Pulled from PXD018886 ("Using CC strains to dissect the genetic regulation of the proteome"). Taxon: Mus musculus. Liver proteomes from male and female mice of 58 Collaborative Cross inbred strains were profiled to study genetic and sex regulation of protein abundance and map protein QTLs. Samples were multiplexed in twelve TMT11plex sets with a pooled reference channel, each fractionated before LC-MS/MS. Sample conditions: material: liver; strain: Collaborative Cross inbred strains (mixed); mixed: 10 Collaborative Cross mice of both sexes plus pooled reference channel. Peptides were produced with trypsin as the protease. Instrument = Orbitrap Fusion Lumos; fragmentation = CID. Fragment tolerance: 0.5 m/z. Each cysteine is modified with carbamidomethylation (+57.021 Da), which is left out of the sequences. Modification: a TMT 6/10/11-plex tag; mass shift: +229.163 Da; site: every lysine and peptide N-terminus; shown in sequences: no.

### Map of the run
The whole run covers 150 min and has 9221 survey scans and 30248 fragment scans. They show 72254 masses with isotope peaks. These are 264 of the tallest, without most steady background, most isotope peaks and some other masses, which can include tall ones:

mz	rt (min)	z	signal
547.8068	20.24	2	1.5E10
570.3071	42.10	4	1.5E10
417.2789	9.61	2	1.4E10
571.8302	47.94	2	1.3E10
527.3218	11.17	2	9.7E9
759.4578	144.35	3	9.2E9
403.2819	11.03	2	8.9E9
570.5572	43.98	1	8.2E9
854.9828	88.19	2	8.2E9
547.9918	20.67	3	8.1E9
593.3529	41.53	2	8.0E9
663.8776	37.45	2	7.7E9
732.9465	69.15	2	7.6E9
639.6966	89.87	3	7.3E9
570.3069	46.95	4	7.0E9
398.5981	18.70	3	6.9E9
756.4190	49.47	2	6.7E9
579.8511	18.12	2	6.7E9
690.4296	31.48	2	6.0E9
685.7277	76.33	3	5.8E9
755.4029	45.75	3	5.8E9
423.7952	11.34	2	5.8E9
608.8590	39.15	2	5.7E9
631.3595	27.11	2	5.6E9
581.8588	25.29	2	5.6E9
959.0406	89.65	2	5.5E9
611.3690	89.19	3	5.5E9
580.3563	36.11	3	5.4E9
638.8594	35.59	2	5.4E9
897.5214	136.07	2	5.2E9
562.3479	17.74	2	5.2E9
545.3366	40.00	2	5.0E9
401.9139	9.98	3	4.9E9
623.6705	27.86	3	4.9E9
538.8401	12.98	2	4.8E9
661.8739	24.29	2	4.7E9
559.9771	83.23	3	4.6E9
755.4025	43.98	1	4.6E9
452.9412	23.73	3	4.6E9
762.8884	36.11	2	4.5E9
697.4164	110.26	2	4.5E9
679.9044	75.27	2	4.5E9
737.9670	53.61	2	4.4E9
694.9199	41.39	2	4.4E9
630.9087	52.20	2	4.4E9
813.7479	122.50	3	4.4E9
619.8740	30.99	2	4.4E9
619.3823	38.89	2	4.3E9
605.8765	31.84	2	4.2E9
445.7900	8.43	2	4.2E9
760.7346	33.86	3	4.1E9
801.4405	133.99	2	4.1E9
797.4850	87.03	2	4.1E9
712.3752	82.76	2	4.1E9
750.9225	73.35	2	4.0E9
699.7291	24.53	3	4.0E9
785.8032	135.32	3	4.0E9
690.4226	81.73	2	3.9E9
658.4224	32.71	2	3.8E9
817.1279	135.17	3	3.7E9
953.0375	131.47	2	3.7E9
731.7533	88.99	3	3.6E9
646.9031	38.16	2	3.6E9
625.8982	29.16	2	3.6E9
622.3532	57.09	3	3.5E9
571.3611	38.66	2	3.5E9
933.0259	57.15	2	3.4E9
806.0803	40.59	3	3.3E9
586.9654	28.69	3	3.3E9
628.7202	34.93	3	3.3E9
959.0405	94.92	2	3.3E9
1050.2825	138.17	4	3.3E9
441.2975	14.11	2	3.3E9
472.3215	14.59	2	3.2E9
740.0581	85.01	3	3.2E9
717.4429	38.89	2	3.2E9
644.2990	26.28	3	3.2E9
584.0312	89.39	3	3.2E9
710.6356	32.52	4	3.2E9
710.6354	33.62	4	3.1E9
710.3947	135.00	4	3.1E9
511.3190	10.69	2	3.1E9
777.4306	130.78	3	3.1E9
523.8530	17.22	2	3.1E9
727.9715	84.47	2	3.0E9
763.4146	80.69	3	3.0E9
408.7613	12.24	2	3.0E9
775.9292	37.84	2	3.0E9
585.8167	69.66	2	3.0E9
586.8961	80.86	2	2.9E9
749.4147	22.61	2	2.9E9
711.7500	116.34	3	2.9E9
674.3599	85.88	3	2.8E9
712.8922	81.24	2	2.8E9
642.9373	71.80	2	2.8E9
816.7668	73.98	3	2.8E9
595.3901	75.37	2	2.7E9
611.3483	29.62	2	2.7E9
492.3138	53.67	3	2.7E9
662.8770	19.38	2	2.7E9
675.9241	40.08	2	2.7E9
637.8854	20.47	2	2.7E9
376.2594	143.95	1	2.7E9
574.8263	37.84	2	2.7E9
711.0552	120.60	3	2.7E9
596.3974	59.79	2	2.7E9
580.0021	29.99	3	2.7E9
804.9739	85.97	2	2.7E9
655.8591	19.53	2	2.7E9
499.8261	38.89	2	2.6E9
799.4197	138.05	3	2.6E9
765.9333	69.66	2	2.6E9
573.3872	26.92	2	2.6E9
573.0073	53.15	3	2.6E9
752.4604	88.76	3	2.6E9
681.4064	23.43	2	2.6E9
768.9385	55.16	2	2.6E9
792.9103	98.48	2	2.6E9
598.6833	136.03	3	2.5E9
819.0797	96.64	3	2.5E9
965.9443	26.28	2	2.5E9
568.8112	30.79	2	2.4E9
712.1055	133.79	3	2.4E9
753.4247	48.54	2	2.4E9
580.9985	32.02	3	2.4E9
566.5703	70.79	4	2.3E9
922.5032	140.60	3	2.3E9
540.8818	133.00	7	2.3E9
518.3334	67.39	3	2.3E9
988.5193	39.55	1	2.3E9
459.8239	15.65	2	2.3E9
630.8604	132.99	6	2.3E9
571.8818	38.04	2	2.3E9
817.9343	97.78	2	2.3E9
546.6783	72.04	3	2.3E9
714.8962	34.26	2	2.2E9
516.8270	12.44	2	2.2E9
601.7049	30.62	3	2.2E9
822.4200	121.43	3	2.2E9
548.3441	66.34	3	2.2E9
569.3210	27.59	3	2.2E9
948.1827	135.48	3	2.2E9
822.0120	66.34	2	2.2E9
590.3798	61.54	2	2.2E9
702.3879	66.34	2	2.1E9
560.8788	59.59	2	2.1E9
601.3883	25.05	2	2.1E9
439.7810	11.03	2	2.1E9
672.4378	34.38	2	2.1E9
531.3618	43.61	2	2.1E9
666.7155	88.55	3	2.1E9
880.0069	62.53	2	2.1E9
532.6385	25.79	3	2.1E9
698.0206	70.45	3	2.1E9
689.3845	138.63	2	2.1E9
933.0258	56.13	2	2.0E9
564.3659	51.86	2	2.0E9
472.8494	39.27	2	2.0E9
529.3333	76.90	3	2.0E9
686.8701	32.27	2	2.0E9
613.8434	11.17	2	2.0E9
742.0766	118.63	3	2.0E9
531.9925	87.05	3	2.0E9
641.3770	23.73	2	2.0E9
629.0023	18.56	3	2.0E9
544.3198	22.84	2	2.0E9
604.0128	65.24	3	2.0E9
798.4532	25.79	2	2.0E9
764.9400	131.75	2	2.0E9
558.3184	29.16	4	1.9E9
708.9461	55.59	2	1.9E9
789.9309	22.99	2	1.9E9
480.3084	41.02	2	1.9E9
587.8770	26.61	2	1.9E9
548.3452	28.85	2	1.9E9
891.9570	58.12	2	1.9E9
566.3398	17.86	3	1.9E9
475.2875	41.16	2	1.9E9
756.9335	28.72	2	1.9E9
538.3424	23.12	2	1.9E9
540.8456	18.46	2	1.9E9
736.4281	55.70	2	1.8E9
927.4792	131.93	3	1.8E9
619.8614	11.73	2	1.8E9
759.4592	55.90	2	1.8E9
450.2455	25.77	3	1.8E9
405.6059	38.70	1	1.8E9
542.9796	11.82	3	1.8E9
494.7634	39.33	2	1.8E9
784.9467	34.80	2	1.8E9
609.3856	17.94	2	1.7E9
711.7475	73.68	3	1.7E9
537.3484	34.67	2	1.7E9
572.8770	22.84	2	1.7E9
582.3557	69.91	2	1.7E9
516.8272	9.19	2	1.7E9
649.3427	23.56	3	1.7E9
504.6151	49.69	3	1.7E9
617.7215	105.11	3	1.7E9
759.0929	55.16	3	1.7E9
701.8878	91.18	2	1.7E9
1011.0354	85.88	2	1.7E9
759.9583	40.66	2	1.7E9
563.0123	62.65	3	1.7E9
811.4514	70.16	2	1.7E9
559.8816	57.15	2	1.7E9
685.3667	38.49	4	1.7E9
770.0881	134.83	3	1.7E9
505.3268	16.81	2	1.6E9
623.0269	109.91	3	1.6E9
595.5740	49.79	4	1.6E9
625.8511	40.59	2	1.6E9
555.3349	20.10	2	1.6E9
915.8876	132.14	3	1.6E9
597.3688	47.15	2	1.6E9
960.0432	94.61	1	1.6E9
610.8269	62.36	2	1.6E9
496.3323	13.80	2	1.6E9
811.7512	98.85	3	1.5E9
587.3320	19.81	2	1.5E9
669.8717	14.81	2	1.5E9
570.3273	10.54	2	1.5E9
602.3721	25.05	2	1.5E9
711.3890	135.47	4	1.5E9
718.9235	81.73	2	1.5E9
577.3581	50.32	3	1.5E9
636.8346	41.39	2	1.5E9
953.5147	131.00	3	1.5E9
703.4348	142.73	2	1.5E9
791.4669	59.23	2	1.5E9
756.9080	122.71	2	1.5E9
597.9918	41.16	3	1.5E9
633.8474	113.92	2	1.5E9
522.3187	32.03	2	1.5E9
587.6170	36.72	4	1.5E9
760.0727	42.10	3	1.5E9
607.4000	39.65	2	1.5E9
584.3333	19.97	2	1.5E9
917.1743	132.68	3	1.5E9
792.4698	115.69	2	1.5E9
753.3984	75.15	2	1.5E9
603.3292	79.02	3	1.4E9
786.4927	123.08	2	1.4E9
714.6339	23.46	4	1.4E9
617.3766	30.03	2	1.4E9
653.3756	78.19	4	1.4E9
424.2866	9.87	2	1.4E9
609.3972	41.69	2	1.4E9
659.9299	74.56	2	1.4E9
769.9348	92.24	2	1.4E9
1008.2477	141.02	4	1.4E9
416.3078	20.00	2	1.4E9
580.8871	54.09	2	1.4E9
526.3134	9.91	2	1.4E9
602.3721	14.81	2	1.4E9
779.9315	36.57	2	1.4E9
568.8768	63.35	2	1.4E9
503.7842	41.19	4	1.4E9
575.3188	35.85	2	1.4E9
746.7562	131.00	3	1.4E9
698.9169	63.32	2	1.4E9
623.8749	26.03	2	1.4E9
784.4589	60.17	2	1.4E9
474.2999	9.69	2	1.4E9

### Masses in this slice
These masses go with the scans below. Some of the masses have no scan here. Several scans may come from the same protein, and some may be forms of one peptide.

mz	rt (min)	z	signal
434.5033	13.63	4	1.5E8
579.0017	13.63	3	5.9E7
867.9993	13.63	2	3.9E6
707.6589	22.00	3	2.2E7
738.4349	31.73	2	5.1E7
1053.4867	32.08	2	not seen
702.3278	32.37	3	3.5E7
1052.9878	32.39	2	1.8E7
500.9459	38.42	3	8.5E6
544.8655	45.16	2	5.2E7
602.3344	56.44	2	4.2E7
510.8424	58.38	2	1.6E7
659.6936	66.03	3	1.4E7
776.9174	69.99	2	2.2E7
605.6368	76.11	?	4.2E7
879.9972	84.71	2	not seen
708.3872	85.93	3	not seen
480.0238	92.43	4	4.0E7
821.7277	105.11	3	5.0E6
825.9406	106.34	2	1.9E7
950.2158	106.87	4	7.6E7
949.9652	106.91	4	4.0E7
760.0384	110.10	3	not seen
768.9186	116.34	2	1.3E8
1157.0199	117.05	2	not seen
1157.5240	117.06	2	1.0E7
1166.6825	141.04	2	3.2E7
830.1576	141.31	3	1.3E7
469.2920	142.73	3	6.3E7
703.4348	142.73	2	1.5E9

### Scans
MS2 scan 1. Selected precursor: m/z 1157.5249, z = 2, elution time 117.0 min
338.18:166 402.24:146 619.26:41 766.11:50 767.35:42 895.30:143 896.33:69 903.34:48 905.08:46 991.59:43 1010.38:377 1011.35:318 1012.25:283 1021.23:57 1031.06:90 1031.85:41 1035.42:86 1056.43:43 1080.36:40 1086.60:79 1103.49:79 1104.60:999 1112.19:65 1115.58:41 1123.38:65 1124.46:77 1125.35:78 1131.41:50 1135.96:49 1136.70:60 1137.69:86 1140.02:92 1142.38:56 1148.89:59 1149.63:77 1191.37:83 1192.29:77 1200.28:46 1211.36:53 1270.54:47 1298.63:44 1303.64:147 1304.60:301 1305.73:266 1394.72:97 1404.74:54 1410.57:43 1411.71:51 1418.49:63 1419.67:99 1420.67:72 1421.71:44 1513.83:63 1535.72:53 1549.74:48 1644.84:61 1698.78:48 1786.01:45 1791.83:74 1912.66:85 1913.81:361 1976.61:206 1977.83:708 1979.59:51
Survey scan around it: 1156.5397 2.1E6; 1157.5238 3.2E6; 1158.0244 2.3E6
Peak labels:
- y2+ +YR, 338.18
- y7+, 903.34
- y9+ +SI, 1103.49
- y11+ +IS, 1303.64
- b2+ +GD, 402.24
- b4+ +GC, 619.26
- b6+ +FE, 895.30
- b7+ +D, 1010.38
- b8+ +I, 1123.38
- b11+ +SSI, 1410.57
- y9-NH3+, 1086.60
- b6+ isotope, 896.33
Hits:
- GDGCFEDISSITMFADYR picked at isotope +1 | almost certain, 99%
Protein: Queuosine 5'-phosphate N-glycosylase/hydrolase (QNG1, G3X8U3)

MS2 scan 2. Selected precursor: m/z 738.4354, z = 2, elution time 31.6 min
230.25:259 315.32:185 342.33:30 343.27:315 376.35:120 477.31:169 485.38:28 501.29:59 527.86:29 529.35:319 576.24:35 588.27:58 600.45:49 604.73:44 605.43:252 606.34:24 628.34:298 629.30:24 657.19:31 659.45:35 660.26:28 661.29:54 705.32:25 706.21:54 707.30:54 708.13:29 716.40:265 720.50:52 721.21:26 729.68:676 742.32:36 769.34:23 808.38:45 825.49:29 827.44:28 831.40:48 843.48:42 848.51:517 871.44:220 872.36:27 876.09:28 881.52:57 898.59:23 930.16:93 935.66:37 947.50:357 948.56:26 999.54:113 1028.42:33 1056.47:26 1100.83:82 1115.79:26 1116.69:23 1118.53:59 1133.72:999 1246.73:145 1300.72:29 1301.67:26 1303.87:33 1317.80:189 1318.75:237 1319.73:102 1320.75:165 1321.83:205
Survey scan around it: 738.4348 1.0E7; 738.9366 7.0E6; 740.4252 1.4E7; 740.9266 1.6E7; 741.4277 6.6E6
Peak labels:
- y1+ +K, 376.35
- y2+ +T, 477.31
- y3+ +Q, 605.43
- y5+ +NE, 848.51
- y6+ +V, 947.50
- y7+ +W, 1133.72
- b1+ +I, 343.27
- b2+ +W, 529.35
- b3+ +V, 628.34
- b4+ +N, 742.32
- b5+ +E, 871.44
- b6+ +Q, 999.54
- y4-H2O+, 716.40
- y5-NH3+, 831.40
- a1+, 315.32
- a2+, 501.29
- a3+, 600.45
- a5+, 843.48
- p-H2O++, 729.68
- y3+ isotope, 606.34
- b3+ isotope, 629.30
- b5+ isotope, 872.36
- y6+ isotope, 948.56
Hits:
- IWVNEQTK | almost certain, 99%
Protein: Dipeptidyl peptidase 9 (Dpp9, Q8BVG4)

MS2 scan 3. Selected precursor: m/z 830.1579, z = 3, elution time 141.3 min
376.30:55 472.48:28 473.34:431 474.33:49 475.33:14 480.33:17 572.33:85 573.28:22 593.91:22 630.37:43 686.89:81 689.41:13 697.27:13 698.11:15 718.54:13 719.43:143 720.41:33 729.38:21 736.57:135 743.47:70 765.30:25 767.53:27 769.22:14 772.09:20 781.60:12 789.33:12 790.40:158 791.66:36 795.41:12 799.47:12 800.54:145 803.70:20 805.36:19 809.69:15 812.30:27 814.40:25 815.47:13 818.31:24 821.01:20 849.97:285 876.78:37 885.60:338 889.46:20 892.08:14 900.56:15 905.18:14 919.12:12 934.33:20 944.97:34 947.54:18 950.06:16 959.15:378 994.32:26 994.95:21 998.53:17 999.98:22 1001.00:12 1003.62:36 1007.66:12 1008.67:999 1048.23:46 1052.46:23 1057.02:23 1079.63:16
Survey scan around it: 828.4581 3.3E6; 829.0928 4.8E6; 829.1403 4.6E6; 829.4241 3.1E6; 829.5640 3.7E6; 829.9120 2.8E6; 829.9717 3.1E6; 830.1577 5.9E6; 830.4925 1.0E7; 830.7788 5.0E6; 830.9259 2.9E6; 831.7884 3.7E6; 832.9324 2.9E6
Peak labels:
- y1+ +K, 376.30
- y2+ +P, 473.34
- y3+ +V, 572.33
- y4+ +F, 719.43
- y5+ +A, 790.40
- y6+ +V, 889.46
- y7+ +N, 1003.62
- y11++, 729.38
- b9++, 630.37
- b10++ +L, 686.89
- b11++ +L, 743.47
- b12++ +N, 800.54
- b13++ +V, 849.97
- b14++ +A, 885.60
- b15++ +F, 959.15
- b16++ +V, 1008.67
- b17++ +P, 1057.02
- y2+ isotope, 474.33
- y3+ isotope, 573.28
Hits:
- HIPLDEPIDLLNVAFVPK | almost certain, 99%
Protein: Asparagine synthetase domain-containing protein 1 (Asnsd1, Q8BFS9)

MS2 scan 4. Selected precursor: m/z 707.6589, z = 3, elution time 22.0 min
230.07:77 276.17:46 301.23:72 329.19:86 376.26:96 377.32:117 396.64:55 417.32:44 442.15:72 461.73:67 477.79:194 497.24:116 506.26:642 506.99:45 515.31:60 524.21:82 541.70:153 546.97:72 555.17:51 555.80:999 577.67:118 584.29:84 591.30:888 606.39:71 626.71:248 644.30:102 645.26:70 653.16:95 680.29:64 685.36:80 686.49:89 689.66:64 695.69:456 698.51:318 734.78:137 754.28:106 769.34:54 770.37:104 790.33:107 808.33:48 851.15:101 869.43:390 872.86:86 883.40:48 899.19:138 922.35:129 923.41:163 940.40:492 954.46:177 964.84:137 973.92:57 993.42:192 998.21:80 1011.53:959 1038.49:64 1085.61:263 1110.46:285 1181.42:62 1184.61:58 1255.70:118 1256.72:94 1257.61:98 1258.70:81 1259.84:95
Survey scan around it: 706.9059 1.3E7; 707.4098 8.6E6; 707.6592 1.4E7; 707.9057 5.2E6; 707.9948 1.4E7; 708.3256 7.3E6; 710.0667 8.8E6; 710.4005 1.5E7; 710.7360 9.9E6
Peak labels:
- y2+ +TR, 276.17
- y3+ +T, 377.32
- y4+ +M(+15.99), 524.21
- y5+ +E, 653.16
- y6+ +T, 754.28
- y7+ +D, 869.43
- y8+ +A, 940.40
- y11++ +GVA, 584.29
- b5+, 883.40
- b6+ +A, 954.46
- b6++, 477.79
- b9+ +GVA, 1181.42
- b9++, 591.30
- b10++ +A, 626.71
- b12++ +DT, 734.78
- b14++ +EM(+15.99), 872.86
- b16++ +TT, 973.92
- y8-H2O++, 461.73
- b13-H2O++, 790.33
- b2+ or y9++, 506.26
- y10++ or b8++, 555.80
- b15++ or y8-NH3+, 923.41
- b7-H2O+ or y9-H2O+, 993.42
- y9+ or b7+, 1011.53
- y10+ or b8+, 1110.46
Hits:
- IYCCGAGVAADTEM(+15.99)TTR | almost certain, 99%
Protein: Proteasome subunit beta type-10 (Psmb10, O35955)

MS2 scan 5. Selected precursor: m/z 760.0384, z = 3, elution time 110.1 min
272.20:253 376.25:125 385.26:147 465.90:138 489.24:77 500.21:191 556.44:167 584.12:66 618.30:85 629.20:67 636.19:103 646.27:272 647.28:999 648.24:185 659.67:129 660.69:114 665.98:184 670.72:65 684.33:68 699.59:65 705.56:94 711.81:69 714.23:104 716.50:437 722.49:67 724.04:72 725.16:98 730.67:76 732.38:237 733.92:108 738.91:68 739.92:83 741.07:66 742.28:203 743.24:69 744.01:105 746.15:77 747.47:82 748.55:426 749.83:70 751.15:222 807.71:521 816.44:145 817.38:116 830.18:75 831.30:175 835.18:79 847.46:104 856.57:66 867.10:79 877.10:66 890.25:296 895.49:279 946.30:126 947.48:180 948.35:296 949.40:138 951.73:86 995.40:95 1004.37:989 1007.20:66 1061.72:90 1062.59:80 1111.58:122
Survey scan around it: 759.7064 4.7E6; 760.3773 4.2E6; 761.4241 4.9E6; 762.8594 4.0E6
Peak labels:
- y2+ +PR, 272.20
- y3+ +L, 385.26
- y4+ +D, 500.21
- y5+ +F, 647.28
- y7+ +SI, 847.46
- y9++ +CC, 584.12
- y10++ +Y, 665.98
- y11++ +L, 722.49
- b6+, 748.55
- b8+ +SL, 948.35
- b9+ +Y, 1111.58
- b9++, 556.44
- b10++ +C, 636.19
- b11++ +C, 716.50
- b13++ +SI, 816.44
- b15++ +FD, 947.48
- b16++ +L, 1004.37
- b13-H2O++, 807.71
- a2+, 376.25
- y5+ isotope, 648.24
- b8+ isotope, 949.40
Hits:
- SSSGSISLYCCSIFDLPR | almost certain, 99%
Protein: Thiopurine S-methyltransferase (Tpmt, O55060)

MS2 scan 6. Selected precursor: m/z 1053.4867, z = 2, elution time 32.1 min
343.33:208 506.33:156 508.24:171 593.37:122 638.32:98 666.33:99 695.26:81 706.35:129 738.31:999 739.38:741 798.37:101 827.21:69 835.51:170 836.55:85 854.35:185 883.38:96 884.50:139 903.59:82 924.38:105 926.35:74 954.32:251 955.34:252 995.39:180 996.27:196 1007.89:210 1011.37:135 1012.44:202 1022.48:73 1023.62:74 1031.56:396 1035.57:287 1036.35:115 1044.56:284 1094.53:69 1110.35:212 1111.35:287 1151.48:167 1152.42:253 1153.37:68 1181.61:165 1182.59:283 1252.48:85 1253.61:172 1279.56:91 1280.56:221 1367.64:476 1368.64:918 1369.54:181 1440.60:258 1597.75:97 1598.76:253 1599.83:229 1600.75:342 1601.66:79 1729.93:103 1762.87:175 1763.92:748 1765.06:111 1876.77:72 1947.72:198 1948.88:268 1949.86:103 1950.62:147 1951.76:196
Peak labels:
- y4+, 508.24
- y6+ +TE, 738.31
- y8+ +AD, 924.38
- y9+ +A, 995.39
- y10+ +V, 1094.53
- y11+ +G, 1151.48
- y13+ +GA, 1279.56
- y16+ +YCC, 1762.87
- b1+ +I, 343.33
- b2+ +Y, 506.33
- b3+ +C, 666.33
- b5+ +CG, 883.38
- b6+ +A, 954.32
- b7+ +G, 1011.37
- b8+ +V, 1110.35
- b9+ +A, 1181.61
- b10+ +A, 1252.48
- b11+ +D, 1367.64
- b13+ +TE, 1597.75
- a3+, 638.32
- a4+, 798.37
- a6+, 926.35
Hits:
- IYCCGAGVAADTEMTTR picked at isotope +1 | almost certain, 99%
Protein: Proteasome subunit beta type-10 (Psmb10, O35955)

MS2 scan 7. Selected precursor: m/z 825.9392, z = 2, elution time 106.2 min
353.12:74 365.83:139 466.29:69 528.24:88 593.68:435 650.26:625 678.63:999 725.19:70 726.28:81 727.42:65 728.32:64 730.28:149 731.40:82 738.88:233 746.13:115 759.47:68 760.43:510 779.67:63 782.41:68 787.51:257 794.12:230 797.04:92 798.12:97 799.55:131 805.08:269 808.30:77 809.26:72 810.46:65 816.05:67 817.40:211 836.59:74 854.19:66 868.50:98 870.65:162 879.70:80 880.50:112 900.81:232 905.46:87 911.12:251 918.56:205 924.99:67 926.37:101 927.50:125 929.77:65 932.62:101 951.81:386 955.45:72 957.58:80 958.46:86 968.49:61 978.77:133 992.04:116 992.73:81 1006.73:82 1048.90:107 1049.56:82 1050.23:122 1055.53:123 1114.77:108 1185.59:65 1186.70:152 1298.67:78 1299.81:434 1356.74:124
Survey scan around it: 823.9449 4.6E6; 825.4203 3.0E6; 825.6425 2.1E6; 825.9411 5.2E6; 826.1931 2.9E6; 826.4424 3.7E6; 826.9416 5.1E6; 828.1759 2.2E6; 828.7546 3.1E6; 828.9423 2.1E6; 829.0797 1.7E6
Peak labels:
- y3+ +GYN, 353.12
- y4+ +I, 466.29
- y6+ +QM, 725.19
- b7+, 926.37
- b9+ +QM, 1185.59
- b10+ +I, 1298.67
Hits:
- VVGELAQQMIGYN | about even, 55%
Protein: Succinate--CoA ligase [GDP-forming] subunit beta, mitochondrial (Suclg2, Q9Z2I8), if the peptide is right

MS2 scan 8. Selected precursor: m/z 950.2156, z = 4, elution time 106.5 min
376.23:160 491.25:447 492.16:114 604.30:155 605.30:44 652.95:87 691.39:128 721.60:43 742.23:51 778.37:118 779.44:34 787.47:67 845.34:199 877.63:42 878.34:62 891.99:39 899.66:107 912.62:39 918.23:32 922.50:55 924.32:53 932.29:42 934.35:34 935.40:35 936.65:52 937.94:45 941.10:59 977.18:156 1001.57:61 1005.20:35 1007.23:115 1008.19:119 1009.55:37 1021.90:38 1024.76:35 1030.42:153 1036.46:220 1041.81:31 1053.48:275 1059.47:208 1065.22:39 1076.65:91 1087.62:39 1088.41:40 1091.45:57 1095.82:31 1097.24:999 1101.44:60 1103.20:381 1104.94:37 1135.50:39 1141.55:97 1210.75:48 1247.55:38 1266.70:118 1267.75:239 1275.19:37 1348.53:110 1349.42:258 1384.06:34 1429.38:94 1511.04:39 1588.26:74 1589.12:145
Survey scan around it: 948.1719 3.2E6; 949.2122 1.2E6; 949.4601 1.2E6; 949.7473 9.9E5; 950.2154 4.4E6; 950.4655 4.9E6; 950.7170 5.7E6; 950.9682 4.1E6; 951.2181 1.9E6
Peak labels:
- y1+ +K, 376.23
- y2+ +D, 491.25
- y3+ +I, 604.30
- y4+ +S, 691.39
- y5+ +S, 778.37
- y7+ +CY, 1101.44
- y13++, 891.99
- y15++ +FI, 1021.90
- y16++ +Y, 1103.20
- b11++, 652.95
- b17++, 1008.19
- b18++ +H, 1076.65
- b19++ +G, 1104.94
- b21++ +PN, 1210.75
- b23++ +LY, 1348.53
- y20-H2O++, 1266.70
- b27-H2O++, 1588.26
- y2+ isotope, 492.16
- y3+ isotope, 605.30
- y5+ isotope, 779.44
Hits:
- SLGPNTCSSNGSSLYFIHGPNLYCYSSIDK picked at isotope +1 | almost certain, 98%
Protein: Hemopexin (Hpx, Q91X72)

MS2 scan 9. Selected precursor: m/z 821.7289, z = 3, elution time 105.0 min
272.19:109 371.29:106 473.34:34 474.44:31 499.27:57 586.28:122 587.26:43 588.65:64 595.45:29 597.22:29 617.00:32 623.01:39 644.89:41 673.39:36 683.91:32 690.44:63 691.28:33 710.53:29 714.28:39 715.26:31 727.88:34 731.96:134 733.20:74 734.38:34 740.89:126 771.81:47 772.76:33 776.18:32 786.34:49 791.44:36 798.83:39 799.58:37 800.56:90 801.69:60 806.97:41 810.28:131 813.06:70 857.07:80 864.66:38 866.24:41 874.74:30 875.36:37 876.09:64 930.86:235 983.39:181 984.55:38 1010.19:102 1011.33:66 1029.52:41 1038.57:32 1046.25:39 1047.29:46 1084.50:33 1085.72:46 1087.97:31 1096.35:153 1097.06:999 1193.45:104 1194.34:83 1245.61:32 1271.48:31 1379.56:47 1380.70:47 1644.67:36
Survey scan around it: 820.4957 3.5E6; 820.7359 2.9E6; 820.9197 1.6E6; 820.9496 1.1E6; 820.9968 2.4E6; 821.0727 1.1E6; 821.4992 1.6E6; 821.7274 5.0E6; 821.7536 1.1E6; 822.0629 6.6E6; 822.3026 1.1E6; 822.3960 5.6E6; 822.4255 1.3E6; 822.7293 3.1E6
Peak labels:
- y2+ +PR, 272.19
- y3+ +V, 371.29
- y4+ +Q, 499.27
- y5+ +S, 586.28
- y8+ +YSF, 983.39
- y9+ +T, 1084.50
- b8+, 1046.25
- b9+ +F, 1193.45
- b9++, 597.22
- b10+ +W, 1379.56
- b10++, 690.44
- b11++ +T, 740.89
- b17++, 1096.35
- b11-H2O++, 731.96
- b13-H2O++, 857.07
- b14-H2O++ or b14-NH3++, 930.86
- y5+ isotope, 587.26
- y8+ isotope, 984.55
- b9+ isotope, 1194.34
- b10+ isotope, 1380.70
Hits:
- AEVDEGDTFWTYSFSQVPR | highly likely, 90%
Protein: Telomerase Cajal body protein 1 (Wrap53, Q8VC51)

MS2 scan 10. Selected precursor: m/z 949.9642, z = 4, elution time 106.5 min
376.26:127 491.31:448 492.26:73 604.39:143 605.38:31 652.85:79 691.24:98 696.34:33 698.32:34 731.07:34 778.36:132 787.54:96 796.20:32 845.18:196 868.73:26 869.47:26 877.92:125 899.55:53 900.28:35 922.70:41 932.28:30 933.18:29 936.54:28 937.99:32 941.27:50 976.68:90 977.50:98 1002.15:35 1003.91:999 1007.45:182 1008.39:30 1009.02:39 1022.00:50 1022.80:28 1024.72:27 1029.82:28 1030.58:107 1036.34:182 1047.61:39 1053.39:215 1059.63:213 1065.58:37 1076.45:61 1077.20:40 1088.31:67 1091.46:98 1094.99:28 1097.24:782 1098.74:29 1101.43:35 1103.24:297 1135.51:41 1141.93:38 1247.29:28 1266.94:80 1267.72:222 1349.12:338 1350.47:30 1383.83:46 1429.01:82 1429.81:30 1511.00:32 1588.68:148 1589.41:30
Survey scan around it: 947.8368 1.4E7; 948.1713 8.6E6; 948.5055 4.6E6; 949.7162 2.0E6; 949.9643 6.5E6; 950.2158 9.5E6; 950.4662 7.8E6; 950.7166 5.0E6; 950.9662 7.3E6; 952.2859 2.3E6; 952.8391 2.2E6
Peak labels:
- y1+ +K, 376.26
- y2+ +D, 491.31
- y3+ +I, 604.39
- y4+ +S, 691.24
- y5+ +S, 778.36
- y7+ +CY, 1101.43
- y11+, 1588.68
- y15++, 1022.00
- b5+, 698.32
- b15++, 877.92
- b18++ +FIH, 1076.45
- b23++, 1349.12
- b24++ +C, 1429.01
- y2+ isotope, 492.26
- y3+ isotope, 605.38
Hits:
- SLGPNTCSSNGSSLYFIHGPNLYCYSSIDK | highly likely, 90%
Protein: Hemopexin (Hpx, Q91X72)

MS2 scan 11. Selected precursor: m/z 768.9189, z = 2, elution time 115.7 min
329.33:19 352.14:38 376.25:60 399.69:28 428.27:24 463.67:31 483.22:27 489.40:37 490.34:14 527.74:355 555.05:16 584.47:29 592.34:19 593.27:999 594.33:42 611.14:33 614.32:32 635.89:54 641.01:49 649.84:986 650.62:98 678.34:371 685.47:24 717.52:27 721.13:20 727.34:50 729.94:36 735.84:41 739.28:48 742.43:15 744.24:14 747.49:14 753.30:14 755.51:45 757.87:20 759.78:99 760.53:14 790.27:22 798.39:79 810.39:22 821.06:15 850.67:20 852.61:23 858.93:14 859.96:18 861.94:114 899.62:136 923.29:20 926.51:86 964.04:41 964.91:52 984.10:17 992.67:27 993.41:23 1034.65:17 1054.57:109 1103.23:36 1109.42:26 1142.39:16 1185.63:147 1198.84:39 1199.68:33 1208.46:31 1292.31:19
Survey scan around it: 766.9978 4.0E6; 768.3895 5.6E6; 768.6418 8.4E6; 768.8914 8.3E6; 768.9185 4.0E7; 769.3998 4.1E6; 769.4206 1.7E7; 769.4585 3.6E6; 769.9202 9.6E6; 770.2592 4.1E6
Peak labels:
- y3+ +IGY, 352.14
- y4+ +M, 483.22
- y5+ +Q, 611.14
- y6+ +Q, 739.28
- y7+ +A, 810.39
- y10+ +GEL, 1109.42
- b2+ +VV, 428.27
- b4+ +GE, 614.32
- b5+ +L, 727.34
- b6+ +A, 798.39
- b7+ +Q, 926.51
- b8+ +Q, 1054.57
- b9+ +M, 1185.63
- y5-H2O+, 593.27
- p-H2O++, 759.78
- y5-H2O+ isotope, 594.33
Hits:
- VVGELAQQMIGY | highly likely, 90%
Protein: Succinate--CoA ligase [GDP-forming] subunit beta, mitochondrial (Suclg2, Q9Z2I8)

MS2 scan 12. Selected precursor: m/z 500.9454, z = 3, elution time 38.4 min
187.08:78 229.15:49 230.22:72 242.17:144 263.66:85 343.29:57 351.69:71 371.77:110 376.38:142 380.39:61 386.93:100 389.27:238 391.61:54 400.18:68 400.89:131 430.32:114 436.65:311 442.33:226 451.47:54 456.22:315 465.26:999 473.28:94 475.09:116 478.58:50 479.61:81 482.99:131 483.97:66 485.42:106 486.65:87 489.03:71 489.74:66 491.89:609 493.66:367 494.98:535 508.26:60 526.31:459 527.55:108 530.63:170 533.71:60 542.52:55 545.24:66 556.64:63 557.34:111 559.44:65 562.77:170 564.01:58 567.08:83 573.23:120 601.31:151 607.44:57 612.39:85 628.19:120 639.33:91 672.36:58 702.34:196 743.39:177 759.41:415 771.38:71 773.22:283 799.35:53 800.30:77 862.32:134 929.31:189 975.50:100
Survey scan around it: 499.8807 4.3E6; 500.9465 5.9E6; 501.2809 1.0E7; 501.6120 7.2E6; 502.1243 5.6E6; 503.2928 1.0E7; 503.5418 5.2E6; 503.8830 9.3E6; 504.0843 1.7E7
Peak labels:
- y3+ +TLR, 389.27
- y4+ +H, 526.31
- y4++, 263.66
- y5+ +I, 639.33
- y6+ +C, 799.35
- y6++, 400.18
- y8++ +ME, 530.63
- y9+++ +V, 386.93
- b1+ +L, 343.29
- b2+ +V, 442.33
- b3+ +M, 573.23
- b4+ +E, 702.34
- b5+ +C, 862.32
- b6+ +I, 975.50
- b8++ +HT, 607.44
- y4-H2O+, 508.26
- a3+, 545.24
- p-H2O+++, 494.98
Hits:
- LVMECIHTLR | almost certain, 99%
Protein: D-aspartate oxidase (Ddo, Q922Z0)

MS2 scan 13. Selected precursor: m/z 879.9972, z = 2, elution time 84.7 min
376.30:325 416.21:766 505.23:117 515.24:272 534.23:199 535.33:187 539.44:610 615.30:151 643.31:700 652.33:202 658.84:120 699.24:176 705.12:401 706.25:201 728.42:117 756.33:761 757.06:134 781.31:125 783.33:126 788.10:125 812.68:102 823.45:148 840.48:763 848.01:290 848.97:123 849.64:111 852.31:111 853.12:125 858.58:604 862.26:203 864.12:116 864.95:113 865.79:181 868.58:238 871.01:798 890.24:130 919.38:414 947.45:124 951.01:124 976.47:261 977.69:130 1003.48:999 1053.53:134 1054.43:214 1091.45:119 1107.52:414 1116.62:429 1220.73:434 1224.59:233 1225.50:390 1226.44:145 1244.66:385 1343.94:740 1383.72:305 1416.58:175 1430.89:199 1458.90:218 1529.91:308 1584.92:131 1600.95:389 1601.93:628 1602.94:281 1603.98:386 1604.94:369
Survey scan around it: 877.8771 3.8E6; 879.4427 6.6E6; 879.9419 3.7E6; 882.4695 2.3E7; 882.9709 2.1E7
Peak labels:
- y1+ +K, 376.30
- y2+ +Y, 539.44
- y3+ +I, 652.33
- y4+ +M, 783.33
- y5+ +G, 840.48
- y6+ +Y, 1003.48
- y7+ +L, 1116.62
- y8+ +Q, 1244.66
- y9+ +V, 1343.94
- y10+ +D, 1458.90
- b2+ +AD, 416.21
- b3+ +V, 515.24
- b4+ +Q, 643.31
- b5+ +L, 756.33
- b6+ +Y, 919.38
- b7+ +G, 976.47
- b8+ +M, 1107.52
- b9+ +I, 1220.73
- b10+ +Y, 1383.72
- y5-NH3+, 823.45
- a4+, 615.30
- a5+, 728.42
- p-H2O++, 871.01
Hits:
- ADVQLYGMIYK | almost certain, 99%
Protein: Dipeptidyl peptidase 9 (Dpp9, Q8BVG4)

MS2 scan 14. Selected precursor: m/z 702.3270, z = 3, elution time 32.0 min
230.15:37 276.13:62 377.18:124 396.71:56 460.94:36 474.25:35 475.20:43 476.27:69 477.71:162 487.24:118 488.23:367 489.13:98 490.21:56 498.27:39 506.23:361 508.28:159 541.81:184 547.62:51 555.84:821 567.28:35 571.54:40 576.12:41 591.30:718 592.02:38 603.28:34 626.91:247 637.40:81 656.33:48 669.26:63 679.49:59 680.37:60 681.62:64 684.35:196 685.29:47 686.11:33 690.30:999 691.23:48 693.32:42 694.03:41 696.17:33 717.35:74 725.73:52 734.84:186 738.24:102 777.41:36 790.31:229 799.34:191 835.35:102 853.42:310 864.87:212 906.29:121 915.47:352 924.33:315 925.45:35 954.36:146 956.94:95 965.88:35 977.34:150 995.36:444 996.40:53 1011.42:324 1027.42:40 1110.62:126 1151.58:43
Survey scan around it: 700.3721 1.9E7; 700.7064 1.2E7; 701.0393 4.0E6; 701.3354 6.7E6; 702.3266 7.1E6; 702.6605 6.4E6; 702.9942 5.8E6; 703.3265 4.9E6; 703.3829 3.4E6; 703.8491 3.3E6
Compared with scan 4, the neutral mass is about 16.00 Da lighter. The peaks in common include that scan's b6+, b6++, b9++, b10++, b12++, y2+ and y3+. Moved by the same mass, divided by the ion's charge: that scan's b14++ to 864.87, b16++ to 965.88, y4+ to 508.28, y5+ to 637.40, y6+ to 738.24.
Peak labels:
- y2+ +TR, 276.13
- y3+ +T, 377.18
- y4+ +M, 508.28
- y5+ +E, 637.40
- y6+ +T, 738.24
- y7+ +D, 853.42
- y8+ +A, 924.33
- y9+ +A, 995.36
- y9++, 498.27
- y11+ +GV, 1151.58
- b2+ +IY, 506.23
- b6+, 954.36
- b6++, 477.71
- b7+ +G, 1011.42
- b8+ +V, 1110.62
- b8++, 555.84
- b9++ +A, 591.30
- b10++ +A, 626.91
- b11++ +D, 684.35
- b12++ +T, 734.84
- b13++ +E, 799.34
- b14++ +M, 864.87
- b15++ +T, 915.47
- b16++ +T, 965.88
- y7-H2O+, 835.35
- y9-H2O+, 977.34
- b2-H2O+, 488.23
- b13-H2O++, 790.31
- b16-H2O++, 956.94
- b15-H2O++ or y8-H2O+, 906.29
- b2-H2O+ isotope, 489.13
- y8+ isotope, 925.45
- y9+ isotope, 996.40
Hits:
- IYCCGAGVAADTEMTTR | almost certain, 99%
Protein: Proteasome subunit beta type-10 (Psmb10, O35955)

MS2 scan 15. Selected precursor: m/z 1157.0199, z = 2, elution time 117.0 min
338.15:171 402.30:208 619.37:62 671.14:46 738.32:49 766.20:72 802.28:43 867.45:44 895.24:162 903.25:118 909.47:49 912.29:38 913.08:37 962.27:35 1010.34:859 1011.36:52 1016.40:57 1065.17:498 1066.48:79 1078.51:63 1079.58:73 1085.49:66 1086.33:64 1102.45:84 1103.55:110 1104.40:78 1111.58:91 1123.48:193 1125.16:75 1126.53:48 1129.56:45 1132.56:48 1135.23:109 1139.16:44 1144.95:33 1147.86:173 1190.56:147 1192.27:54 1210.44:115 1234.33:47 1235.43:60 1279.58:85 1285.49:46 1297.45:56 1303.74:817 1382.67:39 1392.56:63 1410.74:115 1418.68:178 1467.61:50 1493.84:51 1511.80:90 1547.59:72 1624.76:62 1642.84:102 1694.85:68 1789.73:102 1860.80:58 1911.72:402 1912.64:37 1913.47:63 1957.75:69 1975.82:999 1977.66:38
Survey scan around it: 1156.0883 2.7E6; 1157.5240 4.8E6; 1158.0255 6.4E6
Peak labels:
- y2+ +YR, 338.15
- y5+ +FAD, 671.14
- y6+ +M, 802.28
- y7+ +T, 903.25
- y8+ +I, 1016.40
- y9+ +S, 1103.55
- y10+ +S, 1190.56
- y11+ +I, 1303.74
- y12+ +D, 1418.68
- y13+ +E, 1547.59
- y14+ +F, 1694.85
- y16+ +GC, 1911.72
- b2+ +GD, 402.30
- b4+ +GC, 619.37
- b5+ +F, 766.20
- b6+ +E, 895.24
- b7+ +D, 1010.34
- b8+ +I, 1123.48
- b9+ +S, 1210.44
- b10+ +S, 1297.45
- b11+ +I, 1410.74
- b12+ +T, 1511.80
- b13+ +M, 1642.84
- b14+ +F, 1789.73
- b15+ +A, 1860.80
- b16+ +D, 1975.82
- y9-H2O+, 1085.49
- y11-H2O+, 1285.49
- b10-H2O+, 1279.58
- b11-H2O+, 1392.56
- b12-H2O+, 1493.84
- b13-H2O+, 1624.76
- b16-H2O+, 1957.75
- a5+, 738.32
- a6+, 867.45
- a11+, 1382.67
- p-H2O++, 1147.86
- b7+ isotope, 1011.36
- y9+ isotope, 1104.40
- y16+ isotope, 1912.64
Hits:
- GDGCFEDISSITMFADYR | almost certain, 99%
Protein: Queuosine 5'-phosphate N-glycosylase/hydrolase (QNG1, G3X8U3)

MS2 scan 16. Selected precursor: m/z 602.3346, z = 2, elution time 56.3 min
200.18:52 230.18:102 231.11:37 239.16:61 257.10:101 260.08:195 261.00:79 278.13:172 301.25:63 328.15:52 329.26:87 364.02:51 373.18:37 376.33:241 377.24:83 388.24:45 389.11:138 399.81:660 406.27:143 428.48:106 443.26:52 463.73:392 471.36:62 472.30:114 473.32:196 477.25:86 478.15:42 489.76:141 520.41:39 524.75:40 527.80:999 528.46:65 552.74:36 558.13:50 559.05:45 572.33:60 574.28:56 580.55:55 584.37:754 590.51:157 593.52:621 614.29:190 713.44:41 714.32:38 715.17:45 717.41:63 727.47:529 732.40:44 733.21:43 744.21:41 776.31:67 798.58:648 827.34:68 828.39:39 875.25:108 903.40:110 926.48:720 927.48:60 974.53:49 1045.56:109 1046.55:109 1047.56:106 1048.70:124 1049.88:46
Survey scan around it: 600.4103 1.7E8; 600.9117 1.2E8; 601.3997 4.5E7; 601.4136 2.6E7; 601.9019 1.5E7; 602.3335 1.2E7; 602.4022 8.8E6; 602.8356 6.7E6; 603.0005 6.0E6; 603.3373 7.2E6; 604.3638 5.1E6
Against scan 11, the neutral mass is about 333.17 Da lighter. The peaks in common include scan 11's b2+, b4+, b5+, b6+ and b7+. Moved by the same mass: that scan's y5+ to 278.13 (y2+ here), y6+ to 406.27 (y3+ here), y7+ to 477.25 (y4+ here), y10+ to 776.31 (y7+ here).
Peak labels:
- y2+ +QM, 278.13
- y3+ +Q, 406.27
- y4+ +A, 477.25
- y5+ +L, 590.51
- y7+ +GE, 776.31
- y8+ +V, 875.25
- b1+ +V, 329.26
- b2+ +V, 428.48
- b4+ +GE, 614.29
- b5+ +L, 727.47
- b6+ +A, 798.58
- b7+ +Q, 926.48
- y2-H2O+, 260.08
- y3-H2O+, 388.24
- y3-NH3+, 389.11
- y5-H2O+, 572.33
- a1+, 301.25
- p-H2O++, 593.52
- b7+ isotope, 927.48
Hits:
- VVGELAQQM | almost certain, 99%
Protein: Succinate--CoA ligase [GDP-forming] subunit beta, mitochondrial (Suclg2, Q9Z2I8)

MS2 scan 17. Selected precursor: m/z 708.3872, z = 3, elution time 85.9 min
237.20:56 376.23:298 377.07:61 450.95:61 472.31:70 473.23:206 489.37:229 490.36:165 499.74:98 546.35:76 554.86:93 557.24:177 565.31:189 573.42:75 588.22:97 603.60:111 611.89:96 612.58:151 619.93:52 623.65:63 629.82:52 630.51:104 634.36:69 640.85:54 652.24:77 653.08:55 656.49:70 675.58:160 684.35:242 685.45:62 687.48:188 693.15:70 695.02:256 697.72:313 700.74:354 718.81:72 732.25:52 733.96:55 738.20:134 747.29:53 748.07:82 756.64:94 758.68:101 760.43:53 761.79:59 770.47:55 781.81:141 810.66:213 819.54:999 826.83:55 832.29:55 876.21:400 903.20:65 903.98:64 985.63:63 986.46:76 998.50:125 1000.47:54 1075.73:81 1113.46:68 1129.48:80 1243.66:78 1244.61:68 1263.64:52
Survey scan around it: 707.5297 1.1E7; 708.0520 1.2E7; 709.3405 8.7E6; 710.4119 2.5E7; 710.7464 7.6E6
Peak labels: nothing assigned
Hits: unknown

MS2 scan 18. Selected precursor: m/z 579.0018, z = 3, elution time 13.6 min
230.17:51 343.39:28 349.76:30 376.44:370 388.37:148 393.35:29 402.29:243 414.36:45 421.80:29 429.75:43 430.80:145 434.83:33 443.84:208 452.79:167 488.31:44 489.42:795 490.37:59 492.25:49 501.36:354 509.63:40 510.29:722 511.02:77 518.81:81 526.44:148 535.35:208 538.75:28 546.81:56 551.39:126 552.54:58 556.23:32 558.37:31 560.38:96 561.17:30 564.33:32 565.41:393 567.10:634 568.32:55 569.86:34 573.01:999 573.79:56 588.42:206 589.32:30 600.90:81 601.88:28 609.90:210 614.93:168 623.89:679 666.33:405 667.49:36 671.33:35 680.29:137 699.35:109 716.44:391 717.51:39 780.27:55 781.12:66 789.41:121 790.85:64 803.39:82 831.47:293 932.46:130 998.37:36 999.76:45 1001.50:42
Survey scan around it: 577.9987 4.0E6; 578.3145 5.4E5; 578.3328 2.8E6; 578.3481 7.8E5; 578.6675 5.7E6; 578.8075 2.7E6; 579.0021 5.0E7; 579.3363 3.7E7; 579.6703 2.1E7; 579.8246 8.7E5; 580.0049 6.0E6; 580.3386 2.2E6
Peak labels:
- y1+ +K, 376.44
- y2+ +I, 489.42
- y3+ +V, 588.42
- y4+ +Q, 716.44
- y5+ +D, 831.47
- y6+ +T, 932.46
- y7++ +H, 535.35
- b2+ +LA, 414.36
- b3+ +H, 551.39
- b4+ +D, 666.33
- b5+ +H, 803.39
- b5++, 402.29
- b6++ +T, 452.79
- b7++ +D, 510.29
- b9++ +QV, 623.89
- b10++ +I, 680.29
- y4-NH3+, 699.35
- y7-H2O++, 526.44
- b6-H2O++, 443.84
- b7-H2O+, 1001.50
- b7-H2O++, 501.36
- b8-H2O++, 565.41
- b9-H2O++, 614.93
- p-H2O+++, 573.01
- y2+ isotope, 490.37
- b3+ isotope, 552.54
- y3+ isotope, 589.32
- b4+ isotope, 667.49
- y4+ isotope, 717.51
Hits:
- LAHDHTDQVIK | almost certain, 99%
Protein: Cytochrome P450 4A12A (Cyp4a12a, Q91WL5) (or a close relative)

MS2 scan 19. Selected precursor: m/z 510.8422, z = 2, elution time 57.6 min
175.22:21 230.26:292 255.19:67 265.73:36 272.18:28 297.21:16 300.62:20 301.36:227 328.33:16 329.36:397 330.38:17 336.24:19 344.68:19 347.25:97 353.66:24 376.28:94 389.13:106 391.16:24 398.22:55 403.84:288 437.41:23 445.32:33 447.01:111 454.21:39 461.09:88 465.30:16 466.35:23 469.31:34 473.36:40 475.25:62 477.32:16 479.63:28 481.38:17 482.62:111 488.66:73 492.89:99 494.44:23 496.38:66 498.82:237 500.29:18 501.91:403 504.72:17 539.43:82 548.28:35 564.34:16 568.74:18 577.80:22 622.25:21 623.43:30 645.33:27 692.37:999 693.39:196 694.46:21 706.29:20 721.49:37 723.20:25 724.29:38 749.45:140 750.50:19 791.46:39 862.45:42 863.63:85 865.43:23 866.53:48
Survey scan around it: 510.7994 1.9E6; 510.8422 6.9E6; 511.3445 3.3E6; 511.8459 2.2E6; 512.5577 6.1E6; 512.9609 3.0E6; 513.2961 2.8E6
Peak labels:
- y1+ +R, 175.22
- y2+ +P, 272.18
- y4+ +PI, 482.62
- y6+ +PI, 692.37
- b1+ +V, 329.36
- b3+ +PI, 539.43
- b5+ +PI, 749.45
- y2-NH3+, 255.19
- a1+, 301.36
- a2+, 398.22
- p-H2O++, 501.91
- y6+ isotope, 693.39
- b5+ isotope, 750.50
Hits:
- VPIPIPR | more likely than not, 75%
Protein: Cytochrome P450 4A12A (Cyp4a12a, Q91WL5) (or a close relative), if the peptide is right

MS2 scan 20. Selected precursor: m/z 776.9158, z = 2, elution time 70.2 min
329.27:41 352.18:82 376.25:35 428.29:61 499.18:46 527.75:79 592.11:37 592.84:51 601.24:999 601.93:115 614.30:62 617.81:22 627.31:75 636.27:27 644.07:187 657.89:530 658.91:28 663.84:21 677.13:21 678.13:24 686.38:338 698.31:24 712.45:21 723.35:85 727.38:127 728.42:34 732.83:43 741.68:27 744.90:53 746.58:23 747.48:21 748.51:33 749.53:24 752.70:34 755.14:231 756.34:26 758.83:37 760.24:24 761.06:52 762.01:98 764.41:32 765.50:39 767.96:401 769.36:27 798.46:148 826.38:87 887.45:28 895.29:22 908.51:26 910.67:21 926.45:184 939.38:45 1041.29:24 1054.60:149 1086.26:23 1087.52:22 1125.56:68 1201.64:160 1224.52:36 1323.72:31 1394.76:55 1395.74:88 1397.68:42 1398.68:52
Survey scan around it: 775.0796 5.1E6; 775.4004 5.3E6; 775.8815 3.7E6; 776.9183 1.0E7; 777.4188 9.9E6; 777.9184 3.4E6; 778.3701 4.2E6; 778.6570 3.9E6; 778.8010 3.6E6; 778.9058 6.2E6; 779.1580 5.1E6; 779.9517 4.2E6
Relative to scan 11, this peptide measures about 15.99 Da heavier. The peaks in common include that scan's b2+, b4+, b5+, b6+, b7+, b8+ and y3+. Moved by the same mass: that scan's b9+ to 1201.64, y4+ to 499.18, y5+ to 627.31, y6+ to 755.14, y7+ to 826.38.
Peak labels:
- y3+ +IGY, 352.18
- y4+ +M(+15.99), 499.18
- y5+ +Q, 627.31
- y6+ +Q, 755.14
- y7+ +A, 826.38
- y8+ +L, 939.38
- y10+ +GE, 1125.56
- y11+ +V, 1224.52
- b1+ +V, 329.27
- b2+ +V, 428.29
- b4+ +GE, 614.30
- b5+ +L, 727.38
- b6+ +A, 798.46
- b7+ +Q, 926.45
- b8+ +Q, 1054.60
- b9+ +M(+15.99), 1201.64
- b7-H2O+, 908.51
- p-H2O++, 767.96
- b5+ isotope, 728.42
Hits:
- VVGELAQQM(+15.99)IGY | almost certain, 99%
Protein: Succinate--CoA ligase [GDP-forming] subunit beta, mitochondrial (Suclg2, Q9Z2I8)

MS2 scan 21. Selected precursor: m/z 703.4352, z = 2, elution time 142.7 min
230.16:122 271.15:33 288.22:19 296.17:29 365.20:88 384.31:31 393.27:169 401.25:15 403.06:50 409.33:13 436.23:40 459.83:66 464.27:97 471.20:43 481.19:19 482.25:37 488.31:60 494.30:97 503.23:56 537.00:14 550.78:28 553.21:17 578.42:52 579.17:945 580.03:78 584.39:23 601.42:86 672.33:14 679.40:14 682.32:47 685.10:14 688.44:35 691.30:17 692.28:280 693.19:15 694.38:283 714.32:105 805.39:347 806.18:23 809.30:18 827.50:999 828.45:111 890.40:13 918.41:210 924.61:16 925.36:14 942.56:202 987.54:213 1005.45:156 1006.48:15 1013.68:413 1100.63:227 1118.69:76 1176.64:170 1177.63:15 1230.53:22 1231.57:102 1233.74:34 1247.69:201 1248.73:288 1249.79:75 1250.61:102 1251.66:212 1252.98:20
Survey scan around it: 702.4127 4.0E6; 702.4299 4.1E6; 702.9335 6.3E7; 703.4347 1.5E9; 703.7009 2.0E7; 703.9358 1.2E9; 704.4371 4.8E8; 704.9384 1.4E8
Peak labels:
- y2+ +LR, 288.22
- y3+ +L, 401.25
- y4+ +S, 488.31
- y5+ +L, 601.42
- y6+ +I, 714.32
- y7+ +I, 827.50
- y8+ +D, 942.56
- y9+ +A, 1013.68
- b1+ +Y, 393.27
- b2+ +A, 464.27
- b3+ +D, 579.17
- b4+ +I, 692.28
- b5+ +I, 805.39
- b6+ +L, 918.41
- b7+ +S, 1005.45
- b8+ +L, 1118.69
- b9+ +L, 1231.57
- y2-NH3+, 271.15
- y3-NH3+, 384.31
- y4-NH3+, 471.20
- y5-NH3+, 584.39
- b7-H2O+, 987.54
- b8-H2O+, 1100.63
- a1+, 365.20
- a2+, 436.23
- p-H2O++, 694.38
- b3+ isotope, 580.03
- b4+ isotope, 693.19
- y7+ isotope, 828.45
- b7+ isotope, 1006.48
Hits:
- YADIILSLLR | almost certain, 99%
Protein: Thiopurine S-methyltransferase (Tpmt, O55060)

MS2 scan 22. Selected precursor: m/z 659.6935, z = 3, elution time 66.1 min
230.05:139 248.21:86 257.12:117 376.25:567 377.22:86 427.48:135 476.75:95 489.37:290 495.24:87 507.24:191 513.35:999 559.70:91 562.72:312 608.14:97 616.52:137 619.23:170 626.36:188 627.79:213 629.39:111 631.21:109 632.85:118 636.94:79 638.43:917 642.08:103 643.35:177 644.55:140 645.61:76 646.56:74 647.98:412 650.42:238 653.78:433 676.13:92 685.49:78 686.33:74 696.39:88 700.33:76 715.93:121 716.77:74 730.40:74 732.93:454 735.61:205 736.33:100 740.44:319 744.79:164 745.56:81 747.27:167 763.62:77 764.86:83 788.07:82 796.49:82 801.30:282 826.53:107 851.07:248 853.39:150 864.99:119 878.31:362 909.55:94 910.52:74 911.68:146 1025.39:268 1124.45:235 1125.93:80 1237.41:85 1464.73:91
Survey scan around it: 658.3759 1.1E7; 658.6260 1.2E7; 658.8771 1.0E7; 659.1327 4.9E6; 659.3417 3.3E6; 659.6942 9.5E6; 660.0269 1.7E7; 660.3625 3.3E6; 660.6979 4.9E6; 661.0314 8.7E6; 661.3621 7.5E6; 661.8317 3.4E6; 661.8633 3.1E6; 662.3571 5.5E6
Peak labels:
- y1+ +K, 376.25
- y2++ +H, 257.12
- y3+ +L, 626.36
- y4+ +N, 740.44
- y5+ +I, 853.39
- y5++, 427.48
- y6++ +V, 476.75
- y12++, 744.79
- b7+, 747.27
- b8+ +M, 878.31
- b9+ +F, 1025.39
- b10+ +V, 1124.45
- b10++, 562.72
- b11+ +I, 1237.41
- b11++, 619.23
- b12++ +N, 676.13
- b13+ +L, 1464.73
- b13++, 732.93
- b14++ +H, 801.30
- y2-H2O+, 495.24
- y2+ or b9++, 513.35
- p-H2O+++, 653.78
- y1+ isotope, 377.22
Hits:
- SGDSGGGMFVINLHK | almost certain, 99%
Protein: DNA-directed RNA polymerase III subunit RPC3 (Polr3c, Q9D483)

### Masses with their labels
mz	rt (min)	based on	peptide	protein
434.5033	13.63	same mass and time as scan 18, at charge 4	LAHDHTDQVIK	Cyp4a12a (or a close relative)
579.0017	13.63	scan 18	LAHDHTDQVIK	Cyp4a12a (or a close relative)
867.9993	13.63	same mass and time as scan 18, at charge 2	LAHDHTDQVIK	Cyp4a12a (or a close relative)
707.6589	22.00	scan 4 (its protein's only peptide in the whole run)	IYCCGAGVAADTEM(+15.99)TTR	Psmb10 (rests on one peptide)
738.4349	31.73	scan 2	IWVNEQTK	Dpp9
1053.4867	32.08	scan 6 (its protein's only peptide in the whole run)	IYCCGAGVAADTEMTTR picked at isotope +1	Psmb10 (rests on one peptide)
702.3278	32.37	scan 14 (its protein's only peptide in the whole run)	IYCCGAGVAADTEMTTR	Psmb10 (rests on one peptide)
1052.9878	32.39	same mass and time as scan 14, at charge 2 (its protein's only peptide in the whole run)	IYCCGAGVAADTEMTTR	Psmb10 (rests on one peptide)
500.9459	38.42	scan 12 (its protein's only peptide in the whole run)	LVMECIHTLR	Ddo (rests on one peptide)
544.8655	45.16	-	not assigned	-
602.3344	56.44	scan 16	VVGELAQQM	Suclg2
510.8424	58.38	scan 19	VPIPIPR (uncertain)	Cyp4a12a (or a close relative), if the peptide is right
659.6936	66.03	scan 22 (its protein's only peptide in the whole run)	SGDSGGGMFVINLHK	Polr3c (rests on one peptide)
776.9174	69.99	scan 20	VVGELAQQM(+15.99)IGY	Suclg2
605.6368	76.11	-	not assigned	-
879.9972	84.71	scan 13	ADVQLYGMIYK	Dpp9
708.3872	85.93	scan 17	not assigned	-
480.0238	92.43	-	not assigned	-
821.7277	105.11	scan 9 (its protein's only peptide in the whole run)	AEVDEGDTFWTYSFSQVPR	Wrap53 (rests on one peptide)
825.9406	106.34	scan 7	VVGELAQQMIGYN (uncertain)	Suclg2, if the peptide is right
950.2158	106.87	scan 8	SLGPNTCSSNGSSLYFIHGPNLYCYSSIDK picked at isotope +1	Hpx
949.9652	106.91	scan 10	SLGPNTCSSNGSSLYFIHGPNLYCYSSIDK	Hpx
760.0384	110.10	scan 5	SSSGSISLYCCSIFDLPR	Tpmt
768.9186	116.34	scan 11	VVGELAQQMIGY	Suclg2
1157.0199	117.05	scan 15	GDGCFEDISSITMFADYR	QNG1
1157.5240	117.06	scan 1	GDGCFEDISSITMFADYR picked at isotope +1	QNG1
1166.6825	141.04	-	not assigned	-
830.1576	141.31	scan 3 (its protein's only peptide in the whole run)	HIPLDEPIDLLNVAFVPK	Asnsd1 (rests on one peptide)
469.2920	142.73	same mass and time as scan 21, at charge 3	YADIILSLLR	Tpmt
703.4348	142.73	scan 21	YADIILSLLR	Tpmt

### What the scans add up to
- Scans 2 and 13: 2 peptides of Dipeptidyl peptidase 9 (Dpp9, Q8BVG4). These scans cover residues 503-510 and 616-626 of its 862 residues.
- Scans 5 and 21: 2 peptides of Thiopurine S-methyltransferase (Tpmt, O55060). These scans cover residues 118-135 and 161-170 of its 240 residues.
- Scans 11, 16 and 20: 2 peptides of Succinate--CoA ligase [GDP-forming] subunit beta, mitochondrial (Suclg2, Q9Z2I8). These scans cover residues 113-124 of its 433 residues. Scan 7 may belong here too.